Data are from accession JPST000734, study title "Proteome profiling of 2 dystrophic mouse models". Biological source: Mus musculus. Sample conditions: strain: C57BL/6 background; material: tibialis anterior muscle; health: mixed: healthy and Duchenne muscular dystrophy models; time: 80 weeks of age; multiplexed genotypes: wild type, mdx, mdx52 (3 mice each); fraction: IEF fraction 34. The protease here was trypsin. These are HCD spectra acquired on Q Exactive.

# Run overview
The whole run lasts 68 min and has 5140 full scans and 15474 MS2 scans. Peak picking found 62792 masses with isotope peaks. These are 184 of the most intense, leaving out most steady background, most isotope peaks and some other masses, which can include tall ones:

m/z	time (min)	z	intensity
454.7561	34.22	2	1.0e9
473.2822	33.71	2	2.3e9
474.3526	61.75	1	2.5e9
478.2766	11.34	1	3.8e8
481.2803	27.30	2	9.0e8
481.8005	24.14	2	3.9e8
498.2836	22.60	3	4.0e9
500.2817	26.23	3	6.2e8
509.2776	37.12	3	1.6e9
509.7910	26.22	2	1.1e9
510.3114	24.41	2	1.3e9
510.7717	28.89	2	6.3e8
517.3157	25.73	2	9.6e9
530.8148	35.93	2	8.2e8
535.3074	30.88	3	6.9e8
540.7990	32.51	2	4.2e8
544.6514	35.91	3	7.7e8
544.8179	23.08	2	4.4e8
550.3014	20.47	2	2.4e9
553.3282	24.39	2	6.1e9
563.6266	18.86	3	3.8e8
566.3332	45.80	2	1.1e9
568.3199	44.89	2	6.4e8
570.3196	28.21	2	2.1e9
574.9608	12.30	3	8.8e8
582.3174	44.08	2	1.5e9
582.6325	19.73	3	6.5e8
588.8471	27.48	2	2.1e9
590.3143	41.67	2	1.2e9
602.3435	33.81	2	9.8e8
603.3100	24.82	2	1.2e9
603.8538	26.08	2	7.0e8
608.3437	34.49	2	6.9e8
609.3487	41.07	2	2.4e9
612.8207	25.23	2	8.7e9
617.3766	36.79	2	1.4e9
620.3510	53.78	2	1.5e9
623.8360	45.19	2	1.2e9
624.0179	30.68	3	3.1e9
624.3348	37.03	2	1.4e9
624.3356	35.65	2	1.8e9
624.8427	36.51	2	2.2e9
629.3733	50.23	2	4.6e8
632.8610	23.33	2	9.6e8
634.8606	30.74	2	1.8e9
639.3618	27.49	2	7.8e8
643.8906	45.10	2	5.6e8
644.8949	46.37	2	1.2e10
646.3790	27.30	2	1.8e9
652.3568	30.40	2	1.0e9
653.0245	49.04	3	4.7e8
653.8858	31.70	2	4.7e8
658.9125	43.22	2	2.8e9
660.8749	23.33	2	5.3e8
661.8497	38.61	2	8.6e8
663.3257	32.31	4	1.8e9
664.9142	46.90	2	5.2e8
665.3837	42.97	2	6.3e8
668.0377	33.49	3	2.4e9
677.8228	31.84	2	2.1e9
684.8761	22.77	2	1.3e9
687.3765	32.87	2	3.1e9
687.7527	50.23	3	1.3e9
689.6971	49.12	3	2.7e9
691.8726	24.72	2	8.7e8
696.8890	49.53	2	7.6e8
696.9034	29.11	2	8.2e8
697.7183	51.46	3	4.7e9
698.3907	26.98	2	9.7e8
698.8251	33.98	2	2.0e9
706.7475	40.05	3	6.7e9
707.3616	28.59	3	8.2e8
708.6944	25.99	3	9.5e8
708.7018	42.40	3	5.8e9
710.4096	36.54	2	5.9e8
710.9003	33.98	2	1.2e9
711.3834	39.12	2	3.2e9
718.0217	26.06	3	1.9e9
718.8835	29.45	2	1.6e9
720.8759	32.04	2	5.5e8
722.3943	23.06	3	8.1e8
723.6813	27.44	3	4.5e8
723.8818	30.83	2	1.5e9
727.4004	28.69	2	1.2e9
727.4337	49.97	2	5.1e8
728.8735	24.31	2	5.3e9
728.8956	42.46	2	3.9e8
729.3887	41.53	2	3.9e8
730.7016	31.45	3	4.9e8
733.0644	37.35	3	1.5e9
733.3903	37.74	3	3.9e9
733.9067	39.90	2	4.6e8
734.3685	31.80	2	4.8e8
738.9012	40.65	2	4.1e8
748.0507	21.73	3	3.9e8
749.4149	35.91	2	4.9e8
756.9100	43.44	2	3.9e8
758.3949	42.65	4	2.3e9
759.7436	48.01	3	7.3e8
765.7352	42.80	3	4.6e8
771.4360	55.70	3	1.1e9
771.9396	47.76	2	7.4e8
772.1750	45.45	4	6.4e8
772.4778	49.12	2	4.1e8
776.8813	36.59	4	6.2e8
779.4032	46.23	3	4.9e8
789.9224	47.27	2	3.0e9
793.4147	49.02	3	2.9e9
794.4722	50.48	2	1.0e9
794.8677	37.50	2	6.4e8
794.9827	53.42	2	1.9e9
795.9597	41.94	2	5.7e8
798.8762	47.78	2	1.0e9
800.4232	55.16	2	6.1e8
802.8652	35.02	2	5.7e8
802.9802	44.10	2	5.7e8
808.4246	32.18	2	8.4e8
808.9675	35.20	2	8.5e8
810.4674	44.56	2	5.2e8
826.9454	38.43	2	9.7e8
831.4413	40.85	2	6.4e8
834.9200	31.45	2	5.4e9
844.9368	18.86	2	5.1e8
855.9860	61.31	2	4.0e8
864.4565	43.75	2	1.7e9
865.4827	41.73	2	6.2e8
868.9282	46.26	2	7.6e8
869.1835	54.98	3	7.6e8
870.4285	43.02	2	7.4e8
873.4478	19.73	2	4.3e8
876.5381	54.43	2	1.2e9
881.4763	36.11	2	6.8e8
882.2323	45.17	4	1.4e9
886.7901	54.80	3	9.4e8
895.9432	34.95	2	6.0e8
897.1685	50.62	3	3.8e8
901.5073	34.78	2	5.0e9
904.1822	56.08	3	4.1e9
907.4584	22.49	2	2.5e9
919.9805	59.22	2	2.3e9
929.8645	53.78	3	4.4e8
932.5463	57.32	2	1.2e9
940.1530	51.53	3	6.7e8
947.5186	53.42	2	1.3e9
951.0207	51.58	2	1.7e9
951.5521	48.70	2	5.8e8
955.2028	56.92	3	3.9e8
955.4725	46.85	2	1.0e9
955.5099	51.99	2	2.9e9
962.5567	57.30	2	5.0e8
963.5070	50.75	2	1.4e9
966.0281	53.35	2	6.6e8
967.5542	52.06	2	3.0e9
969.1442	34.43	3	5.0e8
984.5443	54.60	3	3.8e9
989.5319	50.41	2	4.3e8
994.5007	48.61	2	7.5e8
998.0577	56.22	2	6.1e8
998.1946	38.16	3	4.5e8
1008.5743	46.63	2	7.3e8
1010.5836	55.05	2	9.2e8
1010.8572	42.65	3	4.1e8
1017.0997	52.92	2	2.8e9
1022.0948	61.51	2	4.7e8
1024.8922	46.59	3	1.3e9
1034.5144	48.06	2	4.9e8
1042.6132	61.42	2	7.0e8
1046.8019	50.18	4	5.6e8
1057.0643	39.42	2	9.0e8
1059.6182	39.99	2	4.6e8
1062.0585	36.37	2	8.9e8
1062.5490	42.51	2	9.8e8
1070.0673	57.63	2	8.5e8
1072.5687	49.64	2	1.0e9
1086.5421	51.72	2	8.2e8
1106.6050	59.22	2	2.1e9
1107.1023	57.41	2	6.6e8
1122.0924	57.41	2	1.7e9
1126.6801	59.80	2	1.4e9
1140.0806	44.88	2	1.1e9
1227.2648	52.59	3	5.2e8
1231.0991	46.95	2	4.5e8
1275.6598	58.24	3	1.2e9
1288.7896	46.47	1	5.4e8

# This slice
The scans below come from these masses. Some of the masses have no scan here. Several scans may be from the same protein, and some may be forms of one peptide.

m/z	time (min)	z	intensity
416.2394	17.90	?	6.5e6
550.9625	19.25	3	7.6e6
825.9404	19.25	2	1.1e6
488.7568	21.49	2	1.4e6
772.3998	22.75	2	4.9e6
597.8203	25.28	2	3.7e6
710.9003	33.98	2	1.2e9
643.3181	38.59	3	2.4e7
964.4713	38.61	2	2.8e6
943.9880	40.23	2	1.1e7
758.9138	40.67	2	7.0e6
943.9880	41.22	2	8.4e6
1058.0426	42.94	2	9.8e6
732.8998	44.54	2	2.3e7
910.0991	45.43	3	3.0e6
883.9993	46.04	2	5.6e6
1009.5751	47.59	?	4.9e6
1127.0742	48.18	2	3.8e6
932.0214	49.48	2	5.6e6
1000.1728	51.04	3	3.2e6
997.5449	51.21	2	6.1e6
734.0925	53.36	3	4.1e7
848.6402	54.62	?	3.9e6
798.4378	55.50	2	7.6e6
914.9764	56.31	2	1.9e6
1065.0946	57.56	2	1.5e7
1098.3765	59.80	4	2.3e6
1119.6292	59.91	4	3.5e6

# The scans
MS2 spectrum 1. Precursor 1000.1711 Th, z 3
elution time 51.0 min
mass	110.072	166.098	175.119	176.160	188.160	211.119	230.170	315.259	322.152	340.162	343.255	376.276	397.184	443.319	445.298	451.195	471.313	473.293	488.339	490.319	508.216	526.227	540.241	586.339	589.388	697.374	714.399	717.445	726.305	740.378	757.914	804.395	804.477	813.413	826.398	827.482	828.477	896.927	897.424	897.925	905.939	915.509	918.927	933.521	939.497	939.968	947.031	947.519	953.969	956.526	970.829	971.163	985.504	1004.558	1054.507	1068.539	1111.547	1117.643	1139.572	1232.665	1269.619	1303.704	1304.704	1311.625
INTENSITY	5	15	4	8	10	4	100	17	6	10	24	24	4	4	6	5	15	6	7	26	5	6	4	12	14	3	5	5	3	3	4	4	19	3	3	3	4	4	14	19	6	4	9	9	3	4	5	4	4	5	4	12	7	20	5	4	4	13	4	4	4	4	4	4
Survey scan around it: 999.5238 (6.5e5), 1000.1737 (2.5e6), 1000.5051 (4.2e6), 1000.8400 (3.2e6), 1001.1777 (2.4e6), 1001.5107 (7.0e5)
Plausible peptides: {"(tmt)-LIDQSFLAFESSC(cam)M(ox)TFGDLVNK(tmt) selected as M+2": "70%", "anything else": "30%"}
From: TBC1 domain family member 24 (Tbc1d24, Q3UUG6), if the peptide is right
Peak annotations:
230.170 → intact tag
315.259 → a1+
343.255 → b1+
376.276 → y1+
473.293 → y2-NH3+
490.319 → y2+
589.388 → y3+
915.509 → b6-H2O+
933.521 → b6+
1004.558 → y7-NH3+
1117.643 → b8+

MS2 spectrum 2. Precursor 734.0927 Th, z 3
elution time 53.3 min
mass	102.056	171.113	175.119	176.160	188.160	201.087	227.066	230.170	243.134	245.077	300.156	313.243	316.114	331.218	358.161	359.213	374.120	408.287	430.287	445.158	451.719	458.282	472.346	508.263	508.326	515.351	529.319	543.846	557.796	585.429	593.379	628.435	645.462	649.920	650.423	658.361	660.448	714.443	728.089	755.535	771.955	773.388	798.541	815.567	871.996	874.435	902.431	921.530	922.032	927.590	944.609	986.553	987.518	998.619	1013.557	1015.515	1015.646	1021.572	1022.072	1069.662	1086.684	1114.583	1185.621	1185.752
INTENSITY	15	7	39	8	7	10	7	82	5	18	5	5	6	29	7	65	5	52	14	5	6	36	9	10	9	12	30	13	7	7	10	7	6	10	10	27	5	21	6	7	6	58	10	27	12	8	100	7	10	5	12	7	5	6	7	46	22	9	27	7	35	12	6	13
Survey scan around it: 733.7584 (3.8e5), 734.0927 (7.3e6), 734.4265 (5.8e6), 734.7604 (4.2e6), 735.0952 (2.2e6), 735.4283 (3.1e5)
Plausible peptides: {"(tmt)-EVAEDELVAAEGLLK(tmt)R": "99%"}
From: Laminin subunit alpha-2 (Lama2, Q60675)
Peak annotations:
102.056 → imm(E)
171.113 → int VA
175.119 → y1+
201.087 → int AE
227.066 → int ED-H2O
230.170 → intact tag
243.134 → int EL
245.077 → int ED
300.156 → int VAE
316.114 → int AED
331.218 → a1+
358.161 → int DEL
359.213 → b1+
374.120 → int EDE
408.287 → y5++
430.287 → a2+
445.158 → int AEDE
458.282 → b2+
508.326 → y7++
515.351 → y2-NH3+
529.319 → b3+
543.846 → y8++
593.379 → y9++
628.435 → y3-NH3+
645.462 → y3+
649.920 → y10++
650.423 → y10++ 13C
658.361 → b4+
714.443 → y11++
728.089 → prec-H2O+++
771.955 → y12++
773.388 → b5+
798.541 → y5-NH3+
815.567 → y5+
871.996 → y14++
874.435 → a6+
902.431 → b6+
921.530 → y15++
922.032 → y15++ 13C
927.590 → y6-NH3+
944.609 → y6+
987.518 → a7+
998.619 → y7-NH3+
1015.515 → b7+
1015.646 → y7+
1069.662 → y8-NH3+
1086.684 → y8+
1114.583 → b8+
1185.621 → b9+
1185.752 → y9+

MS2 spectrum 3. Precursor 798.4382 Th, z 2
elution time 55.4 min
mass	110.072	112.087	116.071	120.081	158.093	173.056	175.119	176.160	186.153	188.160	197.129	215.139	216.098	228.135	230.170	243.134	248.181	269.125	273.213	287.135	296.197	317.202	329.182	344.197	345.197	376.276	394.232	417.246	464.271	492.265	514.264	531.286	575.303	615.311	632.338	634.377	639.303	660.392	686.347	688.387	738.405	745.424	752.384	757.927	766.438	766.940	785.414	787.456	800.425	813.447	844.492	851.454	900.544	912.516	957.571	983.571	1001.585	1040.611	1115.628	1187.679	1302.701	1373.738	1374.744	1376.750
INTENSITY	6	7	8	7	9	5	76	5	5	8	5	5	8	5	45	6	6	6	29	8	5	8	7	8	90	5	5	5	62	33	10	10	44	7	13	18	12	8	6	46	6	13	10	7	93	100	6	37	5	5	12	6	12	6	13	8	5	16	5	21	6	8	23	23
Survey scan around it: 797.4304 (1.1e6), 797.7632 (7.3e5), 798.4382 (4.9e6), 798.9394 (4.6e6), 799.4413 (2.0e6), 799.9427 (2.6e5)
Plausible peptides: {"(tmt)-DFM(ox)IVLTNLER": "99%"}
From: Laminin subunit alpha-2 (Lama2, Q60675)
Peak annotations:
112.087 → imm(R-NH3)
120.081 → imm(F)
158.093 → y1-NH3+
175.119 → y1+
230.170 → intact tag
287.135 → y2-NH3+
317.202 → a1+
329.182 → int LTN
345.197 → b1+
417.246 → y3+
464.271 → a2+
492.265 → b2+
514.264 → y4-NH3+
531.286 → y4+
575.303 → b3-CH4SO+
615.311 → y5-NH3+
632.338 → y5+
639.303 → b3+
688.387 → b4-CH4SO+
745.424 → y6+
752.384 → b4+
766.438 → prec-CH4SO++
766.940 → prec-CH4SO++ 13C
787.456 → b5-CH4SO+
844.492 → y7+
851.454 → b5+
900.544 → b6-CH4SO+
957.571 → y8+
1001.585 → b7-CH4SO+
1040.611 → y9-CH4SO+
1115.628 → b8-CH4SO+
1187.679 → y10-CH4SO+

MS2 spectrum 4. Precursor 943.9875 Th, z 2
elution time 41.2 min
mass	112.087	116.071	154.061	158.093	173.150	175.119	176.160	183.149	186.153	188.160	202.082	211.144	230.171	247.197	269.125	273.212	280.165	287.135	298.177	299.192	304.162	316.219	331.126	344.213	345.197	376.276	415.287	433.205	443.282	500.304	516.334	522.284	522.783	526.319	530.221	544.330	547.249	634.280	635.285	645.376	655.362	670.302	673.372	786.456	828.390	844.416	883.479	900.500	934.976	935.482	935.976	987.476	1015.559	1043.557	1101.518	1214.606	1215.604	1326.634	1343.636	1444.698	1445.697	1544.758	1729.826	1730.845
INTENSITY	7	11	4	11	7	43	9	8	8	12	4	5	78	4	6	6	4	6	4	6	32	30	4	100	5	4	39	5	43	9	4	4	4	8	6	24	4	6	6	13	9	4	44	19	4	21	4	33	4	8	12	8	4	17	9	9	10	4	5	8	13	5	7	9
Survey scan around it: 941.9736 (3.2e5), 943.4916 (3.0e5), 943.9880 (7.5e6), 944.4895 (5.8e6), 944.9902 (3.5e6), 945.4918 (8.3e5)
Plausible peptides: {"(tmt)-NVTELNE(me)PLSNEER": "90%"}
From: 14-3-3 protein gamma (Ywhag, P61982)
Peak annotations:
112.087 → imm(R-NH3)
158.093 → y1-NH3+
175.119 → y1+
183.149 → int PL-CO
202.082 → int SN
211.144 → int PL
230.171 → intact tag
280.165 → int PLS-H2O
287.135 → y2-NH3+
298.177 → int PLS
304.162 → y2+
316.219 → a1+
331.126 → int SNE
344.213 → b1+
415.287 → a2+
433.205 → y3+
443.282 → b2+
516.334 → a3+
526.319 → b3-H2O+
530.221 → y4-NH3+
544.330 → b3+
547.249 → y4+
634.280 → y5+
645.376 → a4+
655.362 → b4-H2O+
670.302 → int PLSNEE
673.372 → b4+
786.456 → b5+
844.416 → y7+
883.479 → b6-NH3+
900.500 → b6+
934.976 → prec-H2O++
935.482 → prec-NH3++
935.976 → prec-NH3++ 13C
987.476 → y8+
1015.559 → a7+
1043.557 → b7+
1101.518 → y9+
1214.606 → y10+
1215.604 → y10+ 13C
1343.636 → y11+
1444.698 → y12+
1445.697 → y12+ 13C

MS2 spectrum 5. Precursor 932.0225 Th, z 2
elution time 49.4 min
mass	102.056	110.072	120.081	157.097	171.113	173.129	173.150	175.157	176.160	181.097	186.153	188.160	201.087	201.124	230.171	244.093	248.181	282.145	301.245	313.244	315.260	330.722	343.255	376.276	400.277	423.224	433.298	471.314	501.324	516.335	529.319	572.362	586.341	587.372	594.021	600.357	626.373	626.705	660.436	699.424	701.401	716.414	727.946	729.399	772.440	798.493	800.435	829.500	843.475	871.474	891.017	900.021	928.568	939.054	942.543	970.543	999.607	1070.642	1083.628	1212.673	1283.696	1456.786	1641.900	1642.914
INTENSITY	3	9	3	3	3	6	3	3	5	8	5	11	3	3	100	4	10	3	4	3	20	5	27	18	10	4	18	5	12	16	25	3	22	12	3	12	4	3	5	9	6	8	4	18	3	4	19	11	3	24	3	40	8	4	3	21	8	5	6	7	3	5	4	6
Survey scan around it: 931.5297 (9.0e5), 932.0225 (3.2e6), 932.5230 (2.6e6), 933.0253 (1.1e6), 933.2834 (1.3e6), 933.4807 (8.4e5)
Plausible peptides: {"(tmt)-IGEAEAAVIEAM(ox)GK(tmt)": "99%"}
From: Flotillin-2 (Flot2, Q60634)
Peak annotations:
102.056 → imm(E)
230.171 → intact tag
315.260 → a1+
343.255 → b1+
376.276 → y1+
400.277 → b2+
433.298 → y2+
501.324 → a3+
516.335 → y3-CH4SO+
529.319 → b3+
572.362 → a4+
587.372 → y4-CH4SO+
600.357 → b4+
701.401 → a5+
716.414 → y5-CH4SO+
729.399 → b5+
772.440 → a6+
800.435 → b6+
829.500 → y6-CH4SO+
843.475 → a7+
871.474 → b7+
900.021 → prec-CH4SO++
928.568 → y7-CH4SO+
942.543 → a8+
970.543 → b8+
999.607 → y8-CH4SO+
1070.642 → y9-CH4SO+
1083.628 → b9+
1212.673 → b10+
1283.696 → b11+
1456.786 → y13-CH4SO+

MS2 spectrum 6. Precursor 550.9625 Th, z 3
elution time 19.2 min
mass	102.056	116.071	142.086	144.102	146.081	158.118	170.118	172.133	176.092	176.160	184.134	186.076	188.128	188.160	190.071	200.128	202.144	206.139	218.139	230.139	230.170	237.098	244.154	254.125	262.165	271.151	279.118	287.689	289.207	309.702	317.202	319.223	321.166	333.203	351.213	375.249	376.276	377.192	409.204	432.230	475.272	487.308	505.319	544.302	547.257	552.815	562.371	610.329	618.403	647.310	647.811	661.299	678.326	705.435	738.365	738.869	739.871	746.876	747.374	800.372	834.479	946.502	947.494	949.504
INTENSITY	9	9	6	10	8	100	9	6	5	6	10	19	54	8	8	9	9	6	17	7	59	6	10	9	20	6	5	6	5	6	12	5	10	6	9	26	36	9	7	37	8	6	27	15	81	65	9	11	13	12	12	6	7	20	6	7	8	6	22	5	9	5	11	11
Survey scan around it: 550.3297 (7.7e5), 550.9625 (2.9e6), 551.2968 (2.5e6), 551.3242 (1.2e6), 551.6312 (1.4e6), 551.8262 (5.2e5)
Plausible peptides: {"(tmt)-SDDNRESLEK(tmt)": "99%"}
From: UMP-CMP kinase (Cmpk1, Q9DBP5)
Peak annotations:
102.056 → imm(E)
230.170 → intact tag
244.154 → y2-H2O++
289.207 → a1+
309.702 → y3++
317.202 → b1+
376.276 → y1+
409.204 → b5++
432.230 → b2+
487.308 → y2-H2O+
505.319 → y2+
544.302 → y7-NH3++
547.257 → b3+
552.815 → y7++
610.329 → y8++
618.403 → y3+
661.299 → b4+
705.435 → y4+
800.372 → b5-NH3+
834.479 → y5+

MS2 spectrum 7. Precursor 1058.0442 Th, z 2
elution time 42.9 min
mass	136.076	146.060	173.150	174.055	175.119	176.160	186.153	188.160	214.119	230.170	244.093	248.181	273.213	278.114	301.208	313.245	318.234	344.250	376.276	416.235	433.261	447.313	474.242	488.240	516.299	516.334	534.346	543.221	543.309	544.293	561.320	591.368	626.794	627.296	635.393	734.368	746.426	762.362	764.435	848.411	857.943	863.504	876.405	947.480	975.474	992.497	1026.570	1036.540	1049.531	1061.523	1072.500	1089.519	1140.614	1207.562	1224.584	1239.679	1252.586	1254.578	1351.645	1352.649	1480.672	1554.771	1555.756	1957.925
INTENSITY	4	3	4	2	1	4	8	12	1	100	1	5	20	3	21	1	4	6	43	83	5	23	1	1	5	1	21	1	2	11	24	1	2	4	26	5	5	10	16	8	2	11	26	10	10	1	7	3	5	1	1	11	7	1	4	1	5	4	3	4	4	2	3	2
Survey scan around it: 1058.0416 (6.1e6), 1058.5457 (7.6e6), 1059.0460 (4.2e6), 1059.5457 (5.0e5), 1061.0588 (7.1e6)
Plausible peptides: {"(tmt)-ADQW(diox)NVNYVETSAK(tmt)": "90%"}
From: Ras-related protein Ral-A (Rala, P63321)
Peak annotations:
136.076 → imm(Y)
214.119 → int NV
230.170 → intact tag
244.093 → int DQ
273.213 → a1+
278.114 → int NY
301.208 → b1+
376.276 → y1+
416.235 → b2+
447.313 → y2+
516.299 → a3+
516.334 → y3-H2O+
534.346 → y3+
544.293 → b3+
635.393 → y4+
734.368 → a4+
746.426 → y5-H2O+
762.362 → b4+
764.435 → y5+
848.411 → a5+
863.504 → y6+
876.405 → b5+
947.480 → a6+
975.474 → b6+
1026.570 → y7+
1049.531 → prec-NH3++
1061.523 → a7+
1072.500 → b7-NH3+
1089.519 → b7+
1140.614 → y8+
1224.584 → a8+
1239.679 → y9+
1252.586 → b8+
1351.645 → b9+
1352.649 → b9+ 13C
1554.771 → y11-NH3+

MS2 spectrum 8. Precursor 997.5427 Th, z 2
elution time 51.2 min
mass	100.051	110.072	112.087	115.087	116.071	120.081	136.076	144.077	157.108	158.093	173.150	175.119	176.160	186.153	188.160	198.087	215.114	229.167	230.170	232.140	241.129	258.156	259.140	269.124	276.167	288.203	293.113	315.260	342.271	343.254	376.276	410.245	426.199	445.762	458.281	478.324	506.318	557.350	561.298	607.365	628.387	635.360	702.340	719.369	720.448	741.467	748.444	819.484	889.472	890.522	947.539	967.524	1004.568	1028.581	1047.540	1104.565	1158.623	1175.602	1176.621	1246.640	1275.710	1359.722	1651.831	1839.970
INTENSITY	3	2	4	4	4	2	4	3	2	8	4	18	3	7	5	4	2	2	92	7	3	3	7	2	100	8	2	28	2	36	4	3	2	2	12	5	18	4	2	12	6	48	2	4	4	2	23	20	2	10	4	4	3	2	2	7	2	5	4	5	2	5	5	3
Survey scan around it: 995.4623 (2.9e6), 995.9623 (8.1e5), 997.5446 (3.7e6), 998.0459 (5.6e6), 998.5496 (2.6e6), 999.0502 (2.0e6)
Plausible peptides: {"(tmt)-IYELAAGGTAVGTGLN(deam)TR": "99%"}
From: Fumarate hydratase, mitochondrial (Fh, P97807)
Peak annotations:
112.087 → imm(R-NH3)
136.076 → imm(Y)
157.108 → y1-H2O+
158.093 → y1-NH3+
175.119 → y1+
230.170 → intact tag
258.156 → y2-H2O+
259.140 → y2-NH3+
276.167 → y2+
293.113 → int YE
315.260 → a1+
343.254 → b1+
478.324 → a2+
506.318 → b2+
561.298 → y5+
607.365 → a3+
635.360 → b3+
702.340 → y7-NH3+
719.369 → y7+
720.448 → a4+
748.444 → b4+
819.484 → b5+
889.472 → y9+
890.522 → b6+
947.539 → b7+
1004.568 → b8+
1047.540 → y11+
1104.565 → y12+
1175.602 → y13+
1246.640 → y14+
1275.710 → b11+
1359.722 → y15+
1651.831 → y17+

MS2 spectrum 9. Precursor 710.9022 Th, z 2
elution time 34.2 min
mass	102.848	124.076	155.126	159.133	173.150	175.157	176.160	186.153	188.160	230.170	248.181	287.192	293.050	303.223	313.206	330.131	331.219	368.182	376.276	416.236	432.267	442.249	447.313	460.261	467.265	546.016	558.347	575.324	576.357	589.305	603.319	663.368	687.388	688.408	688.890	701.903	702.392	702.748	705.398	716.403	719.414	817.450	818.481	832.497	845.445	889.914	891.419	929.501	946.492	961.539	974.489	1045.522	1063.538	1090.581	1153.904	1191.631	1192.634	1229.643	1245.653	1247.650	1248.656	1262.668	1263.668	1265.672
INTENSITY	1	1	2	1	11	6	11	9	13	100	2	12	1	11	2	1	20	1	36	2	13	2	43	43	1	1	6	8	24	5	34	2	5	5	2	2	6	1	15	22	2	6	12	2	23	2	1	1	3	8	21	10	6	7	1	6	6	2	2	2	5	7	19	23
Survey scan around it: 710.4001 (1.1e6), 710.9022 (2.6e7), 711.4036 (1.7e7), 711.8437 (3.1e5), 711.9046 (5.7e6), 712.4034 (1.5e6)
Plausible peptides: no confident match

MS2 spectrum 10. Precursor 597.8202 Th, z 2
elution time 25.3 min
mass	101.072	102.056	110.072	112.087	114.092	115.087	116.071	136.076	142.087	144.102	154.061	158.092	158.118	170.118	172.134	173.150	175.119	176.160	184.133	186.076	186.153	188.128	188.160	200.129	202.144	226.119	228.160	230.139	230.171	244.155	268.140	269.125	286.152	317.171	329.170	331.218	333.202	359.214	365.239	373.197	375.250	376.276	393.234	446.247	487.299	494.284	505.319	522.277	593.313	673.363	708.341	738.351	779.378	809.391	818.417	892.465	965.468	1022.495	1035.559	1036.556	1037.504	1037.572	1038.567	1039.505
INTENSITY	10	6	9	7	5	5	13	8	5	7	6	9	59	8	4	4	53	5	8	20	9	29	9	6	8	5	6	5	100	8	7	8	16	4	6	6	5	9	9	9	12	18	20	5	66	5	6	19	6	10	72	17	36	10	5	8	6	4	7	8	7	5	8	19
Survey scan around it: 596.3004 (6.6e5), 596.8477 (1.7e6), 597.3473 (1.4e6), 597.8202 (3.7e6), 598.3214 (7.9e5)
Plausible peptides: {"(tmt)-YEADAIQR": "99%"}
From: Myosin-7B (Myh7b, A2AQP0)
Peak annotations:
101.072 → imm(Q)
102.056 → imm(E)
112.087 → imm(R-NH3)
136.076 → imm(Y)
158.092 → y1-NH3+
175.119 → y1+
230.171 → intact tag
244.155 → y4++
286.152 → y2-NH3+
365.239 → a1+
393.234 → b1+
487.299 → y4+
494.284 → a2+
522.277 → b2+
593.313 → b3+
673.363 → y6+
708.341 → b4+
779.378 → b5+
892.465 → b6+

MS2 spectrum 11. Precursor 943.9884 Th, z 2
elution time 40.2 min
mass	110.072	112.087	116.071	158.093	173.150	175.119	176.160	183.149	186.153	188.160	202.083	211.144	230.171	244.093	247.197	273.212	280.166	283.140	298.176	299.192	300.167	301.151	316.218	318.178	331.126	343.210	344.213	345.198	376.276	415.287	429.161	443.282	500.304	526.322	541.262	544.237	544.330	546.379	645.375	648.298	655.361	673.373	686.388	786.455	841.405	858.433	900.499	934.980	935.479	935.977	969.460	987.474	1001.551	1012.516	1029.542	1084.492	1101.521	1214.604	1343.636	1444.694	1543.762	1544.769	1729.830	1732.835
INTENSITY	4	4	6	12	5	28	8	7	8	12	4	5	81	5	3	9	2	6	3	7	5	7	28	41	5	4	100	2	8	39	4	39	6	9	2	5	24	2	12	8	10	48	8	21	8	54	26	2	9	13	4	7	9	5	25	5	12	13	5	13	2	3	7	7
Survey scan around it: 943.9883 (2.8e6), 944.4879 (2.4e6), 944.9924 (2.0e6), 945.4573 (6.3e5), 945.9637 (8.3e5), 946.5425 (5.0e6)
The same precursor as scan 4. A modification may sit on another residue here, which would move the fragments between the two sites. The peaks in common include scan 4's b5+, b6+, y1+, y8+, y9+, y10+, y11+ and y12+.
Plausible peptides: {"(tmt)-NVTELNEPLSNEE(me)R": "90%"}
From: 14-3-3 protein gamma (Ywhag, P61982)
Peak annotations:
112.087 → imm(R-NH3)
158.093 → y1-NH3+
175.119 → y1+
183.149 → int PL-CO
202.083 → int SN
211.144 → int PL
230.171 → intact tag
244.093 → int NE
280.166 → int PLS-H2O
298.176 → int PLS
300.167 → y2-H2O+
301.151 → y2-NH3+
316.218 → a1+
318.178 → y2+
331.126 → int SNE
344.213 → b1+
415.287 → a2+
443.282 → b2+
526.322 → b3-H2O+
541.262 → int PLSNE
544.237 → y4-NH3+
544.330 → b3+
645.375 → a4+
648.298 → y5+
655.361 → b4-H2O+
673.373 → b4+
786.455 → b5+
841.405 → y7-NH3+
858.433 → y7+
900.499 → b6+
934.980 → prec-H2O++
935.479 → prec-NH3++
935.977 → prec-NH3++ 13C
969.460 → y8-H2O+
987.474 → y8+
1001.551 → a7+
1012.516 → b7-NH3+
1029.542 → b7+
1084.492 → y9-NH3+
1101.521 → y9+
1214.604 → y10+
1343.636 → y11+
1444.694 → y12+
1543.762 → y13+
1544.769 → y13+ 13C

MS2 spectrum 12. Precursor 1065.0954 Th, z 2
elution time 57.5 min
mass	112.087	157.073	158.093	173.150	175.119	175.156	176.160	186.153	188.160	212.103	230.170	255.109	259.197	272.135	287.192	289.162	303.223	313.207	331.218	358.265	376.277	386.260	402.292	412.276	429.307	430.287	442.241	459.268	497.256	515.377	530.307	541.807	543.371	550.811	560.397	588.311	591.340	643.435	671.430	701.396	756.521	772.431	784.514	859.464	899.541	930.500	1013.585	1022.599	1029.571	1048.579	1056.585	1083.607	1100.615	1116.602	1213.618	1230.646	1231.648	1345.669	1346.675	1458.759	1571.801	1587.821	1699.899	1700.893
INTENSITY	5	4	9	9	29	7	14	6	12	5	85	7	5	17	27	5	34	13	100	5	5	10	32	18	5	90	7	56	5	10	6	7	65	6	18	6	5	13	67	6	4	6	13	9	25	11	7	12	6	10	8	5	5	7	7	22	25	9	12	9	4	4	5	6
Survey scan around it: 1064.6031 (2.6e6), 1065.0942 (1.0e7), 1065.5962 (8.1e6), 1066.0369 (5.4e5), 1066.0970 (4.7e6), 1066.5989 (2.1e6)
Plausible peptides: {"(tmt)-TVLQIDNSVASALEGINR": "99%"}
From: Mitochondrial import receptor subunit TOM34 (Tomm34, Q9CYG7)
Peak annotations:
112.087 → imm(R-NH3)
158.093 → y1-NH3+
175.119 → y1+
230.170 → intact tag
272.135 → y2-NH3+
289.162 → y2+
303.223 → a1+
331.218 → b1+
402.292 → a2+
412.276 → b2-H2O+
430.287 → b2+
442.241 → y4-NH3+
459.268 → y4+
515.377 → a3+
543.371 → b3+
588.311 → y5+
643.435 → a4+
671.430 → b4+
701.396 → y6+
756.521 → a5+
772.431 → y7+
784.514 → b5+
859.464 → y8+
899.541 → b6+
930.500 → y9+
1013.585 → b7+
1029.571 → y10+
1056.585 → prec-NH3++
1100.615 → b8+
1116.602 → y11+
1213.618 → y12-NH3+
1230.646 → y12+
1231.648 → y12+ 13C
1345.669 → y13+
1346.675 → y13+ 13C
1458.759 → y14+
1699.899 → y16+
1700.893 → y16+ 13C

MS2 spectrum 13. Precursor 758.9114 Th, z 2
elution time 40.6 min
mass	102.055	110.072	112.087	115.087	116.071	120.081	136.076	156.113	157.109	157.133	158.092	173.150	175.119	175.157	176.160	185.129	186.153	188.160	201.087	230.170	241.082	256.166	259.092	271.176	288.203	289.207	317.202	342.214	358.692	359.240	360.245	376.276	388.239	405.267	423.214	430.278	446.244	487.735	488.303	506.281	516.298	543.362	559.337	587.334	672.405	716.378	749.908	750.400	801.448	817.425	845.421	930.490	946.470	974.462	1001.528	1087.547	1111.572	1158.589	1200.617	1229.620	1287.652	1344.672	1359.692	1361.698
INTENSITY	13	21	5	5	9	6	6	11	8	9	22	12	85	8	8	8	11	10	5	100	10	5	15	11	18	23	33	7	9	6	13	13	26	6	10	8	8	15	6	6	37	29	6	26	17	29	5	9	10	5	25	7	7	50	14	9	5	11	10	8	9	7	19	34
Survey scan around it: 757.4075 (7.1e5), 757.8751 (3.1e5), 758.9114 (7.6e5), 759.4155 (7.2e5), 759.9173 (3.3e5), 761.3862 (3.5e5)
Plausible peptides: {"(tmt)-SAQAEEELAALR": "99%"}
From: Myosin-7B (Myh7b, A2AQP0)
Peak annotations:
102.055 → imm(E)
112.087 → imm(R-NH3)
157.109 → y1-H2O+
157.133 → int LA-CO
158.092 → y1-NH3+
175.119 → y1+
185.129 → int LA
201.087 → int AE
230.170 → intact tag
241.082 → int EE-H2O
256.166 → int LAA
259.092 → int EE
271.176 → y2-NH3+
288.203 → y2+
289.207 → a1+
317.202 → b1+
342.214 → y3-NH3+
359.240 → y3+
360.245 → a2+
388.239 → b2+
430.278 → y4+
488.303 → a3+
516.298 → b3+
543.362 → y5+
559.337 → a4+
587.334 → b4+
672.405 → y6+
716.378 → b5+
749.908 → prec-H2O++
750.400 → prec-NH3++
801.448 → y7+
817.425 → a6+
845.421 → b6+
930.490 → y8+
946.470 → a7+
974.462 → b7+
1001.528 → y9+
1087.547 → b8+
1111.572 → y10-H2O+
1158.589 → b9+
1200.617 → y11+
1229.620 → b10+

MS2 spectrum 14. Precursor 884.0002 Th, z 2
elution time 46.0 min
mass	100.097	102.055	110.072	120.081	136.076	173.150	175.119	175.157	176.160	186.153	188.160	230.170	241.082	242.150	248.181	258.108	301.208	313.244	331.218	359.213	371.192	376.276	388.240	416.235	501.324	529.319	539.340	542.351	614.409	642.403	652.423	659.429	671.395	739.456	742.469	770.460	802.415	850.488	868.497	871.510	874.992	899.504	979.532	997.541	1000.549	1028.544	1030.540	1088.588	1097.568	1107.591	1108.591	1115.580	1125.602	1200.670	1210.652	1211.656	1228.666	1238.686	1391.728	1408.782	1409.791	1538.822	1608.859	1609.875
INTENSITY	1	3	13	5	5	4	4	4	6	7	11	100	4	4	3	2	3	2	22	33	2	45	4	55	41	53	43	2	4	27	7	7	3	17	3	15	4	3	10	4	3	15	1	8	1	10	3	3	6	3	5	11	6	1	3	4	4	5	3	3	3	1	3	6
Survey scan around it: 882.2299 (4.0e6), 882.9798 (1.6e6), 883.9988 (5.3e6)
Plausible peptides: {"(tmt)-EGILQEESIYK(tmt)": "99%"}
From: FYVE and coiled-coil domain-containing protein 1 (Fyco1, Q8VDC1)
Peak annotations:
102.055 → imm(E)
136.076 → imm(Y)
230.170 → intact tag
242.150 → int LQ
258.108 → int QE
331.218 → a1+
359.213 → b1+
371.192 → int LQE
376.276 → y1+
388.240 → a2+
416.235 → b2+
501.324 → a3+
529.319 → b3+
539.340 → y2+
614.409 → a4+
642.403 → b4+
652.423 → y3+
739.456 → y4+
742.469 → a5+
770.460 → b5+
850.488 → y5-H2O+
868.497 → y5+
871.510 → a6+
874.992 → prec-H2O++
899.504 → b6+
979.532 → y6-H2O+
997.541 → y6+
1000.549 → a7+
1028.544 → b7+
1097.568 → b8-H2O+
1107.591 → y7-H2O+
1115.580 → b8+
1125.602 → y7+
1200.670 → a9+
1210.652 → b9-H2O+
1211.656 → b9-H2O+ 13C
1228.666 → b9+
1238.686 → y8+
1391.728 → b10+
1408.782 → y10+
1409.791 → y10+ 13C

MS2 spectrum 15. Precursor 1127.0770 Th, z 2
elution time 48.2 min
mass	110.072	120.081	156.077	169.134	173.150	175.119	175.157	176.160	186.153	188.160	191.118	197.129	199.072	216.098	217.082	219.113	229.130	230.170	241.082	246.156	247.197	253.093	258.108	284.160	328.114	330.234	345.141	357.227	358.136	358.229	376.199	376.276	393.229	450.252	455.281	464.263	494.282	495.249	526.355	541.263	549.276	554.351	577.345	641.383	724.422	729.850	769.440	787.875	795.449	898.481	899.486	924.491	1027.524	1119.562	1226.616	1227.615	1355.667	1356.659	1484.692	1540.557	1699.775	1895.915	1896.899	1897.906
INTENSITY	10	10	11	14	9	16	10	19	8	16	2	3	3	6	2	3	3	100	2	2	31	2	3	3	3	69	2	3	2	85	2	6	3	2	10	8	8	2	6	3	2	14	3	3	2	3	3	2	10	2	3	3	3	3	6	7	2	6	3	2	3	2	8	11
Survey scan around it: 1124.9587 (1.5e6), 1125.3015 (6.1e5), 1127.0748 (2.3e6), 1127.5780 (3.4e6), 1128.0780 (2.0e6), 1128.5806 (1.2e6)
Plausible peptides: {"(tmt)-QPVSQEESSQEAFIAFAR": "99%"}
From: Elongation factor-like GTPase 1 (Efl1, Q8C0D5)
Peak annotations:
120.081 → imm(F)
169.134 → int PV-CO
175.119 → y1+
191.118 → int AF-CO
197.129 → int PV
199.072 → int ES-H2O
216.098 → int SQ
217.082 → int ES
219.113 → int AF
229.130 → y2-NH3+
230.170 → intact tag
246.156 → y2+
258.108 → int QE
284.160 → int PVS
330.234 → a1+
345.141 → int SQE
358.229 → b1+
376.199 → y3-NH3+
393.229 → y3+
455.281 → b2+
464.263 → y4+
526.355 → a3+
541.263 → int PVSQE
554.351 → b3+
577.345 → y5+
641.383 → b4+
724.422 → y6+
769.440 → b5+
795.449 → y7+
898.481 → b6+
899.486 → b6+ 13C
924.491 → y8+
1027.524 → b7+
1226.616 → y11+
1227.615 → y11+ 13C
1355.667 → y12+
1484.692 → y13+
1699.775 → y15+
1895.915 → y17+

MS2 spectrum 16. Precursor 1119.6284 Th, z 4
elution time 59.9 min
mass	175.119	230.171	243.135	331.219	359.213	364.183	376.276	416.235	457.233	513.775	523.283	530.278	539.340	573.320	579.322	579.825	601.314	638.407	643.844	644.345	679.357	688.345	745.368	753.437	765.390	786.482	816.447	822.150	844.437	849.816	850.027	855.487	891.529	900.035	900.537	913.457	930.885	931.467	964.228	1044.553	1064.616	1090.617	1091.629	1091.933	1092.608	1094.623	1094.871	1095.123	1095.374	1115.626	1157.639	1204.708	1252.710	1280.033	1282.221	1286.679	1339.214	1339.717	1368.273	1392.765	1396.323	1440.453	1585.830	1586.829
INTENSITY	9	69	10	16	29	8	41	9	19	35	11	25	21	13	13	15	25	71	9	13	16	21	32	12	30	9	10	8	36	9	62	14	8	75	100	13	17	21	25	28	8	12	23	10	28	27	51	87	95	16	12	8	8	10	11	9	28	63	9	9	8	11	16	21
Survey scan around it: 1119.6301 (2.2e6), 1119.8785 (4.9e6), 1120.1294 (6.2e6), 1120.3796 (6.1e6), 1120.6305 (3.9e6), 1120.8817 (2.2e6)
Plausible peptides: {"(tmt)-EGNASGVSLLEALDTILPPTRPTDK(succ)PLRLPLQDVYK(tmt)": "90%"}
From: Elongation factor 1-alpha 2 (Eef1a2, P62631)
Peak annotations:
230.171 → intact tag
243.135 → int LE
331.219 → a1+
359.213 → b1+
376.276 → y1+
416.235 → b2+
530.278 → b3+
539.340 → y2+
573.320 → a4+
601.314 → b4+
638.407 → y3+
688.345 → b5+
745.368 → b6+
753.437 → y4+
816.447 → a7+
844.437 → b7+
891.529 → y12-NH3++
900.035 → y12++
900.537 → y12++ 13C
913.457 → b8-H2O+
931.467 → b8+
964.228 → y22+++
1044.553 → b9+
1091.629 → y7+
1157.639 → b10+
1204.708 → y8+
1280.033 → b33+++
1282.221 → y19++
1286.679 → b11+
1339.214 → b24++
1339.717 → b12-H2O+
1585.830 → b14+
1586.829 → b14+ 13C

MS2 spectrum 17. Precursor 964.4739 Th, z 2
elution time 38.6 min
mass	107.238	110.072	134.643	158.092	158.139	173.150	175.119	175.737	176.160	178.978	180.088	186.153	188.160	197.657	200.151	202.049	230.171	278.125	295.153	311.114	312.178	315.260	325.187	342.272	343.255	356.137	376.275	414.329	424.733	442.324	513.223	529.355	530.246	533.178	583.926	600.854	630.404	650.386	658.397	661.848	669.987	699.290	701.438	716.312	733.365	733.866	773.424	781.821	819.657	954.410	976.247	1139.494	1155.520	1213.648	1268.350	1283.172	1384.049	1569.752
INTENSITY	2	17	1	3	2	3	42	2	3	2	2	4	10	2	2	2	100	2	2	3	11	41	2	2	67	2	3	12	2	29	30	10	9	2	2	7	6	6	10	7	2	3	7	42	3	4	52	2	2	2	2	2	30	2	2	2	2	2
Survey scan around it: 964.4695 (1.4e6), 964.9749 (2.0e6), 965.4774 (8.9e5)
Plausible peptides: {"(tmt)-LVSEDPINDGEW(diox)HR": "90%"}
From: a variant or close relative of Basement membrane-specific heparan sulfate proteoglycan core protein (Hspg2, Q05793)
Peak annotations:
110.072 → imm(H)
158.092 → y1-NH3+
175.119 → y1+
230.171 → intact tag
295.153 → y2-NH3+
312.178 → y2+
315.260 → a1+
325.187 → int PIN
343.255 → b1+
356.137 → int W(diox)H
414.329 → a2+
442.324 → b2+
513.223 → y3-NH3+
529.355 → b3+
530.246 → y3+
630.404 → a4+
658.397 → b4+
699.290 → y5-NH3+
716.312 → y5+
773.424 → b5+
1155.520 → y9+

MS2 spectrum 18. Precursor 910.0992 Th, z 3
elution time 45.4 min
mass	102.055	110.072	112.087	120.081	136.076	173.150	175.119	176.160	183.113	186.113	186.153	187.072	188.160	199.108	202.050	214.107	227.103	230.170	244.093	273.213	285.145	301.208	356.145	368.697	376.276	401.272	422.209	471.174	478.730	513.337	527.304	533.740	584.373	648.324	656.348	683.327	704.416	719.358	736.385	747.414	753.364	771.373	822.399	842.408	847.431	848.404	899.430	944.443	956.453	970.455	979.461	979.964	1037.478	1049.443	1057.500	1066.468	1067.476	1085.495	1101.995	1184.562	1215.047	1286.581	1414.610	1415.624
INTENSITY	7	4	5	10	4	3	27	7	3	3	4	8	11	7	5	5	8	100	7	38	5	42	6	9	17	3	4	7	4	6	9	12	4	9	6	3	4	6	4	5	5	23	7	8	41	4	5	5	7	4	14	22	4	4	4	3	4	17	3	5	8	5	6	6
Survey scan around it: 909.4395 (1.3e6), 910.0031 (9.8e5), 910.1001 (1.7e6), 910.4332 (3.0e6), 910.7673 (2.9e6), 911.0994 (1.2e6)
Plausible peptides: {"(tmt)-APEEDAGGEVLGGSFW(diox)EAGNYRR": "90%"}
From: Protein kinase C and casein kinase II substrate protein 3 (Pacsin3, Q99JB8)
Peak annotations:
102.055 → imm(E)
112.087 → imm(R-NH3)
120.081 → imm(F)
136.076 → imm(Y)
175.119 → y1+
187.072 → int DA
199.108 → int PE-CO
227.103 → int PE
230.170 → intact tag
244.093 → int DAG
273.213 → a1+
301.208 → b1+
356.145 → int PEE
368.697 → y6++
471.174 → int PEED
527.304 → b3+
533.740 → y8-NH3++
648.324 → y5-NH3+
656.348 → b4+
719.358 → y6-NH3+
736.385 → y6+
753.364 → b5-H2O+
771.373 → b5+
822.399 → y14++
842.408 → b6+
848.404 → y7-NH3+
899.430 → b7+
956.453 → b8+
970.455 → y18-H2O++
979.461 → y18++
979.964 → y18++ 13C
1057.500 → a9+
1066.468 → y8-NH3+
1067.476 → b9-H2O+
1085.495 → b9+
1184.562 → b10+
1414.610 → y12-NH3+
1415.624 → y12-NH3+ 13C

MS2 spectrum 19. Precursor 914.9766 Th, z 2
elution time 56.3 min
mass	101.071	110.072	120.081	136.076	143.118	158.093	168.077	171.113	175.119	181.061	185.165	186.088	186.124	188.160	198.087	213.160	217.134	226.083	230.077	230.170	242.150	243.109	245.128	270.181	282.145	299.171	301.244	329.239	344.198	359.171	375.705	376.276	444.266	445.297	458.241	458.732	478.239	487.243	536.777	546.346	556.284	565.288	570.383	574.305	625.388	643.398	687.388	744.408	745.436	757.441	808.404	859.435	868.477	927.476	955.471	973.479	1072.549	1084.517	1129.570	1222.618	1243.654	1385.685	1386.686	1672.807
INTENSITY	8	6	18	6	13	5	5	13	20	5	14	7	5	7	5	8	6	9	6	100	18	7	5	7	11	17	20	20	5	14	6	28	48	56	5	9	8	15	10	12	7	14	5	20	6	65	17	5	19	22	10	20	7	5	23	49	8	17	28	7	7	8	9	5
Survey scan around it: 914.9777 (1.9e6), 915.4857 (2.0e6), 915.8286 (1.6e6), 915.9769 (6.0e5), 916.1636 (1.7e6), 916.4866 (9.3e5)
Plausible peptides: {"(tmt)-VDYSGGFEPFNVLR": "99%"}
From: Double-strand break repair protein MRE11 (Mre11, Q61216)
Peak annotations:
120.081 → imm(F)
136.076 → imm(Y)
158.093 → y1-NH3+
175.119 → y1+
230.170 → intact tag
301.244 → a1+
329.239 → b1+
359.171 → int PFN
444.266 → b2+
458.241 → int PFNV
745.436 → y6+
808.404 → b6+
927.476 → a7+
955.471 → b7+
1084.517 → b8+
1222.618 → y11+
1385.685 → y12+
1386.686 → y12+ 13C

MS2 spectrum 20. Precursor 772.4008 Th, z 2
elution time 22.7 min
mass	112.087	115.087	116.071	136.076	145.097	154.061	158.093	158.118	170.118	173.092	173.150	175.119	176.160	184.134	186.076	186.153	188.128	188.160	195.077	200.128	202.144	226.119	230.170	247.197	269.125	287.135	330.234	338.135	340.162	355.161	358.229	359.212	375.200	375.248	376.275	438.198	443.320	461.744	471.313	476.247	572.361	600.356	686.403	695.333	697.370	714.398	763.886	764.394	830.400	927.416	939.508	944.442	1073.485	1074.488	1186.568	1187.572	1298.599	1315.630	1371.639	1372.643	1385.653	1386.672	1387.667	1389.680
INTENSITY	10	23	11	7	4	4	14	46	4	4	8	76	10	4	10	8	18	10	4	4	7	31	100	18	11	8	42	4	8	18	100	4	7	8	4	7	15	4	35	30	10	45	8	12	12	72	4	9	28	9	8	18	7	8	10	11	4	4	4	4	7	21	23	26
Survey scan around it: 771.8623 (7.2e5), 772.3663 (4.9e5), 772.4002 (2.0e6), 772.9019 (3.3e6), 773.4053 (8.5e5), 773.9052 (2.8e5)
Plausible peptides: {"(tmt)-QLENPQETAER": "99%"}
From: Probable arginine--tRNA ligase, mitochondrial (Rars2, Q3U186)
Peak annotations:
112.087 → imm(R-NH3)
145.097 → int TA-CO
158.093 → y1-NH3+
173.092 → int TA
175.119 → y1+
226.119 → int PQ
230.170 → intact tag
287.135 → y2-NH3+
330.234 → a1+
340.162 → int NPQ
355.161 → int PQE
358.229 → b1+
375.200 → y3+
443.320 → a2+
471.313 → b2+
476.247 → y4+
572.361 → a3+
600.356 → b3+
686.403 → a4+
697.370 → b4-NH3+
714.398 → b4+
763.886 → prec-NH3++
830.400 → y7+
927.416 → y8-NH3+
939.508 → b6+
944.442 → y8+
1073.485 → y9+
1074.488 → y9+ 13C
1186.568 → y10+
1187.572 → y10+ 13C

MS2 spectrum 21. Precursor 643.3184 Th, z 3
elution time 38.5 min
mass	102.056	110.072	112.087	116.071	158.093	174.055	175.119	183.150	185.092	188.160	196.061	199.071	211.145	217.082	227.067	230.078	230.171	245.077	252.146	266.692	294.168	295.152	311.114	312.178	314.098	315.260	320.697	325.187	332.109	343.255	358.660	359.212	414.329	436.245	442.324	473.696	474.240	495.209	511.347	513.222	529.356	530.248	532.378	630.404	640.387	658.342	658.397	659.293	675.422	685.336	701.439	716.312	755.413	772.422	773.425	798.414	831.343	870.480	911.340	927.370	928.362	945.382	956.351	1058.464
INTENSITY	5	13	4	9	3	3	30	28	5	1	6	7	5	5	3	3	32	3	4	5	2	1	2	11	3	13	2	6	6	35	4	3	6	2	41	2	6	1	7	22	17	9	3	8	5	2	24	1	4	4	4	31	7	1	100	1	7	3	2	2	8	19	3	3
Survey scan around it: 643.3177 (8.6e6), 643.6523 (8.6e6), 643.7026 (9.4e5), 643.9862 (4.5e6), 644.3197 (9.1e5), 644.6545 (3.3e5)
Same neutral mass as scan 17, in a different charge state and at about the same time. The peaks in common include scan 17's b2+, b3+, b4+, b5+, y1+, y2+, y3+ and y5+.
Plausible peptides: {"(tmt)-LVSEDPINDGEW(diox)HR": "90%"}
From: a variant or close relative of Basement membrane-specific heparan sulfate proteoglycan core protein (Hspg2, Q05793)
Peak annotations:
102.056 → imm(E)
110.072 → imm(H)
112.087 → imm(R-NH3)
158.093 → y1-NH3+
175.119 → y1+
183.150 → int PI-CO
199.071 → int SE-H2O
211.145 → int PI
217.082 → int SE
227.067 → int ED-H2O
230.078 → int ND
230.171 → intact tag
245.077 → int ED
294.168 → y2-H2O+
295.152 → y2-NH3+
312.178 → y2+
314.098 → int SED-H2O
315.260 → a1+
325.187 → int PIN
332.109 → int SED
343.255 → b1+
358.660 → y5++
414.329 → a2+
442.324 → b2+
511.347 → b3-H2O+
513.222 → y3-NH3+
529.356 → b3+
530.248 → y3+
630.404 → a4+
640.387 → b4-H2O+
658.397 → b4+
659.293 → y4+
716.312 → y5+
755.413 → b5-H2O+
773.425 → b5+
831.343 → y6+
870.480 → b6+
927.370 → y7-H2O+
928.362 → y7-NH3+
945.382 → y7+
1058.464 → y8+

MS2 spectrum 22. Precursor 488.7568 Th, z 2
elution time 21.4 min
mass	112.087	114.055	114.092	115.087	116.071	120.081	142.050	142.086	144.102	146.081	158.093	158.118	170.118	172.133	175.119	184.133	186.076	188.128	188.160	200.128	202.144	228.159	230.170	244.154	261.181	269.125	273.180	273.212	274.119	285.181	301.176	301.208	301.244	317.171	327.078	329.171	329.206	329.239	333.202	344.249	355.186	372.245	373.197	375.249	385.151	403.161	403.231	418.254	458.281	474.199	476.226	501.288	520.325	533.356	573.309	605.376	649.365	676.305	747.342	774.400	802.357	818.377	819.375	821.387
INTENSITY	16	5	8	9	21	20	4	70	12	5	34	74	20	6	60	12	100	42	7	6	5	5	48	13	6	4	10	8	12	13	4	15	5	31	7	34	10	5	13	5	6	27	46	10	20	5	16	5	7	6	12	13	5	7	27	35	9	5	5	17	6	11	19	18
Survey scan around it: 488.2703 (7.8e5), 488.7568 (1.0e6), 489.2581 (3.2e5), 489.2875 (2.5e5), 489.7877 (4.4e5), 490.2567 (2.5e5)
Plausible peptides: {"(tmt)-AAED(-h2o)GFR": "85%", "anything else": "15%"}
From: Protein kinase C and casein kinase II substrate protein 3 (Pacsin3, Q99JB8)
Peak annotations:
112.087 → imm(R-NH3)
120.081 → imm(F)
158.093 → y1-NH3+
175.119 → y1+
230.170 → intact tag
273.212 → a1+
301.208 → b1+
344.249 → a2+
372.245 → b2+
476.226 → y4+
501.288 → b3+
676.305 → y6+

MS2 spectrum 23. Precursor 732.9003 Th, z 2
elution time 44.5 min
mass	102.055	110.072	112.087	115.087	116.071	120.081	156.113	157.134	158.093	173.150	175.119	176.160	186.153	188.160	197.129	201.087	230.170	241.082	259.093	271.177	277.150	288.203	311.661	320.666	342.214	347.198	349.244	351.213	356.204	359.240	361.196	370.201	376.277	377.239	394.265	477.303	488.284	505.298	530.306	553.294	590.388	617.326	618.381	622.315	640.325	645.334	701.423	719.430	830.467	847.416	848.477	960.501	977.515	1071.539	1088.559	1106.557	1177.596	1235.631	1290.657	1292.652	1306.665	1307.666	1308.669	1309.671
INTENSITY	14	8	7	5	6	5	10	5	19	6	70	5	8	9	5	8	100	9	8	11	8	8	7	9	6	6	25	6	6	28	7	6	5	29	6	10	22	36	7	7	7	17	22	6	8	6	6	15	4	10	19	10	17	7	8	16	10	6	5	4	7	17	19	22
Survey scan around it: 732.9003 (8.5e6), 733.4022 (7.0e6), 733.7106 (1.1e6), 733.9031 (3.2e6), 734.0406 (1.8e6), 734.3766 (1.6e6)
Plausible peptides: {"(tmt)-FQLTEEEALR": "99%"}
From: Deoxyribonuclease-1-like 1 (Dnase1l1, Q9D7J6)
Peak annotations:
102.055 → imm(E)
112.087 → imm(R-NH3)
120.081 → imm(F)
158.093 → y1-NH3+
175.119 → y1+
201.087 → int EA
230.170 → intact tag
241.082 → int EE-H2O
259.093 → int EE
271.177 → y2-NH3+
288.203 → y2+
342.214 → y3-NH3+
349.244 → a1+
359.240 → y3+
377.239 → b1+
477.303 → a2+
488.284 → y4+
505.298 → b2+
590.388 → a3+
617.326 → y5+
618.381 → b3+
701.423 → b4-H2O+
719.430 → b4+
830.467 → b5-H2O+
847.416 → y7+
848.477 → b5+
960.501 → y8+
977.515 → b6+
1071.539 → y9-NH3+
1088.559 → y9+
1106.557 → b7+
1177.596 → b8+

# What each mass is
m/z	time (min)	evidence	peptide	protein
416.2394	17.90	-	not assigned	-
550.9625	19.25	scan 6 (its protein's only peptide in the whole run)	(tmt)-SDDNRESLEK(tmt)	Cmpk1 (rests on one peptide)
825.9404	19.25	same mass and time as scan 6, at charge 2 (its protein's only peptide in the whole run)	(tmt)-SDDNRESLEK(tmt)	Cmpk1 (rests on one peptide)
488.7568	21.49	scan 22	(tmt)-AAED(-h2o)GFR	Pacsin3
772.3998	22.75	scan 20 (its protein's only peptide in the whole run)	(tmt)-QLENPQETAER	Rars2 (rests on one peptide)
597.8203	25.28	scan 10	(tmt)-YEADAIQR	Myh7b
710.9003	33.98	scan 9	not assigned	-
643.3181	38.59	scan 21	(tmt)-LVSEDPINDGEW(diox)HR	a variant or close relative of Hspg2
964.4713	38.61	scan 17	(tmt)-LVSEDPINDGEW(diox)HR	a variant or close relative of Hspg2
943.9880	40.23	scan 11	(tmt)-NVTELNEPLSNEE(me)R	Ywhag
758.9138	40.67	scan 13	(tmt)-SAQAEEELAALR	Myh7b
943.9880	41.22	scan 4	(tmt)-NVTELNE(me)PLSNEER	Ywhag
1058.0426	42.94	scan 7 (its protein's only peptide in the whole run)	(tmt)-ADQW(diox)NVNYVETSAK(tmt)	Rala (rests on one peptide)
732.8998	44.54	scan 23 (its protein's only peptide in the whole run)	(tmt)-FQLTEEEALR	Dnase1l1 (rests on one peptide)
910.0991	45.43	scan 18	(tmt)-APEEDAGGEVLGGSFW(diox)EAGNYRR	Pacsin3
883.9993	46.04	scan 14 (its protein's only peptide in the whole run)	(tmt)-EGILQEESIYK(tmt)	Fyco1 (rests on one peptide)
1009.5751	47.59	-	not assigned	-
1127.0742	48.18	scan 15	(tmt)-QPVSQEESSQEAFIAFAR	Efl1
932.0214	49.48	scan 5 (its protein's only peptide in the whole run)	(tmt)-IGEAEAAVIEAM(ox)GK(tmt)	Flot2 (rests on one peptide)
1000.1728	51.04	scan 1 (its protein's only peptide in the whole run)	(tmt)-LIDQSFLAFESSC(cam)M(ox)TFGDLVNK(tmt) selected as M+2 (uncertain)	Tbc1d24, if the peptide is right (rests on one peptide)
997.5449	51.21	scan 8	(tmt)-IYELAAGGTAVGTGLN(deam)TR	Fh
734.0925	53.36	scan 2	(tmt)-EVAEDELVAAEGLLK(tmt)R	Lama2
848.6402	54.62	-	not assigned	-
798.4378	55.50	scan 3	(tmt)-DFM(ox)IVLTNLER	Lama2
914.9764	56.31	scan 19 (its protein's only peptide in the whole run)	(tmt)-VDYSGGFEPFNVLR	Mre11 (rests on one peptide)
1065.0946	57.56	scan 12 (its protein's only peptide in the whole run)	(tmt)-TVLQIDNSVASALEGINR	Tomm34 (rests on one peptide)
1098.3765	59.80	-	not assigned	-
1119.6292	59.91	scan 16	(tmt)-EGNASGVSLLEALDTILPPTRPTDK(succ)PLRLPLQDVYK(tmt)	Eef1a2

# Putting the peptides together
- Scans 2 and 3: 2 peptides of Laminin subunit alpha-2 (Lama2, Q60675). These scans cover residues 669-679 and 1734-1749 of its 3118 residues.
- Scans 10 and 13: 2 peptides of Myosin-7B (Myh7b, A2AQP0). These scans cover residues 849-860 and 1382-1389 of its 1941 residues.
- Scans 18 and 22: 2 peptides of Protein kinase C and casein kinase II substrate protein 3 (Pacsin3, Q99JB8). These scans cover residues 2-24 and 131-137 of its 424 residues.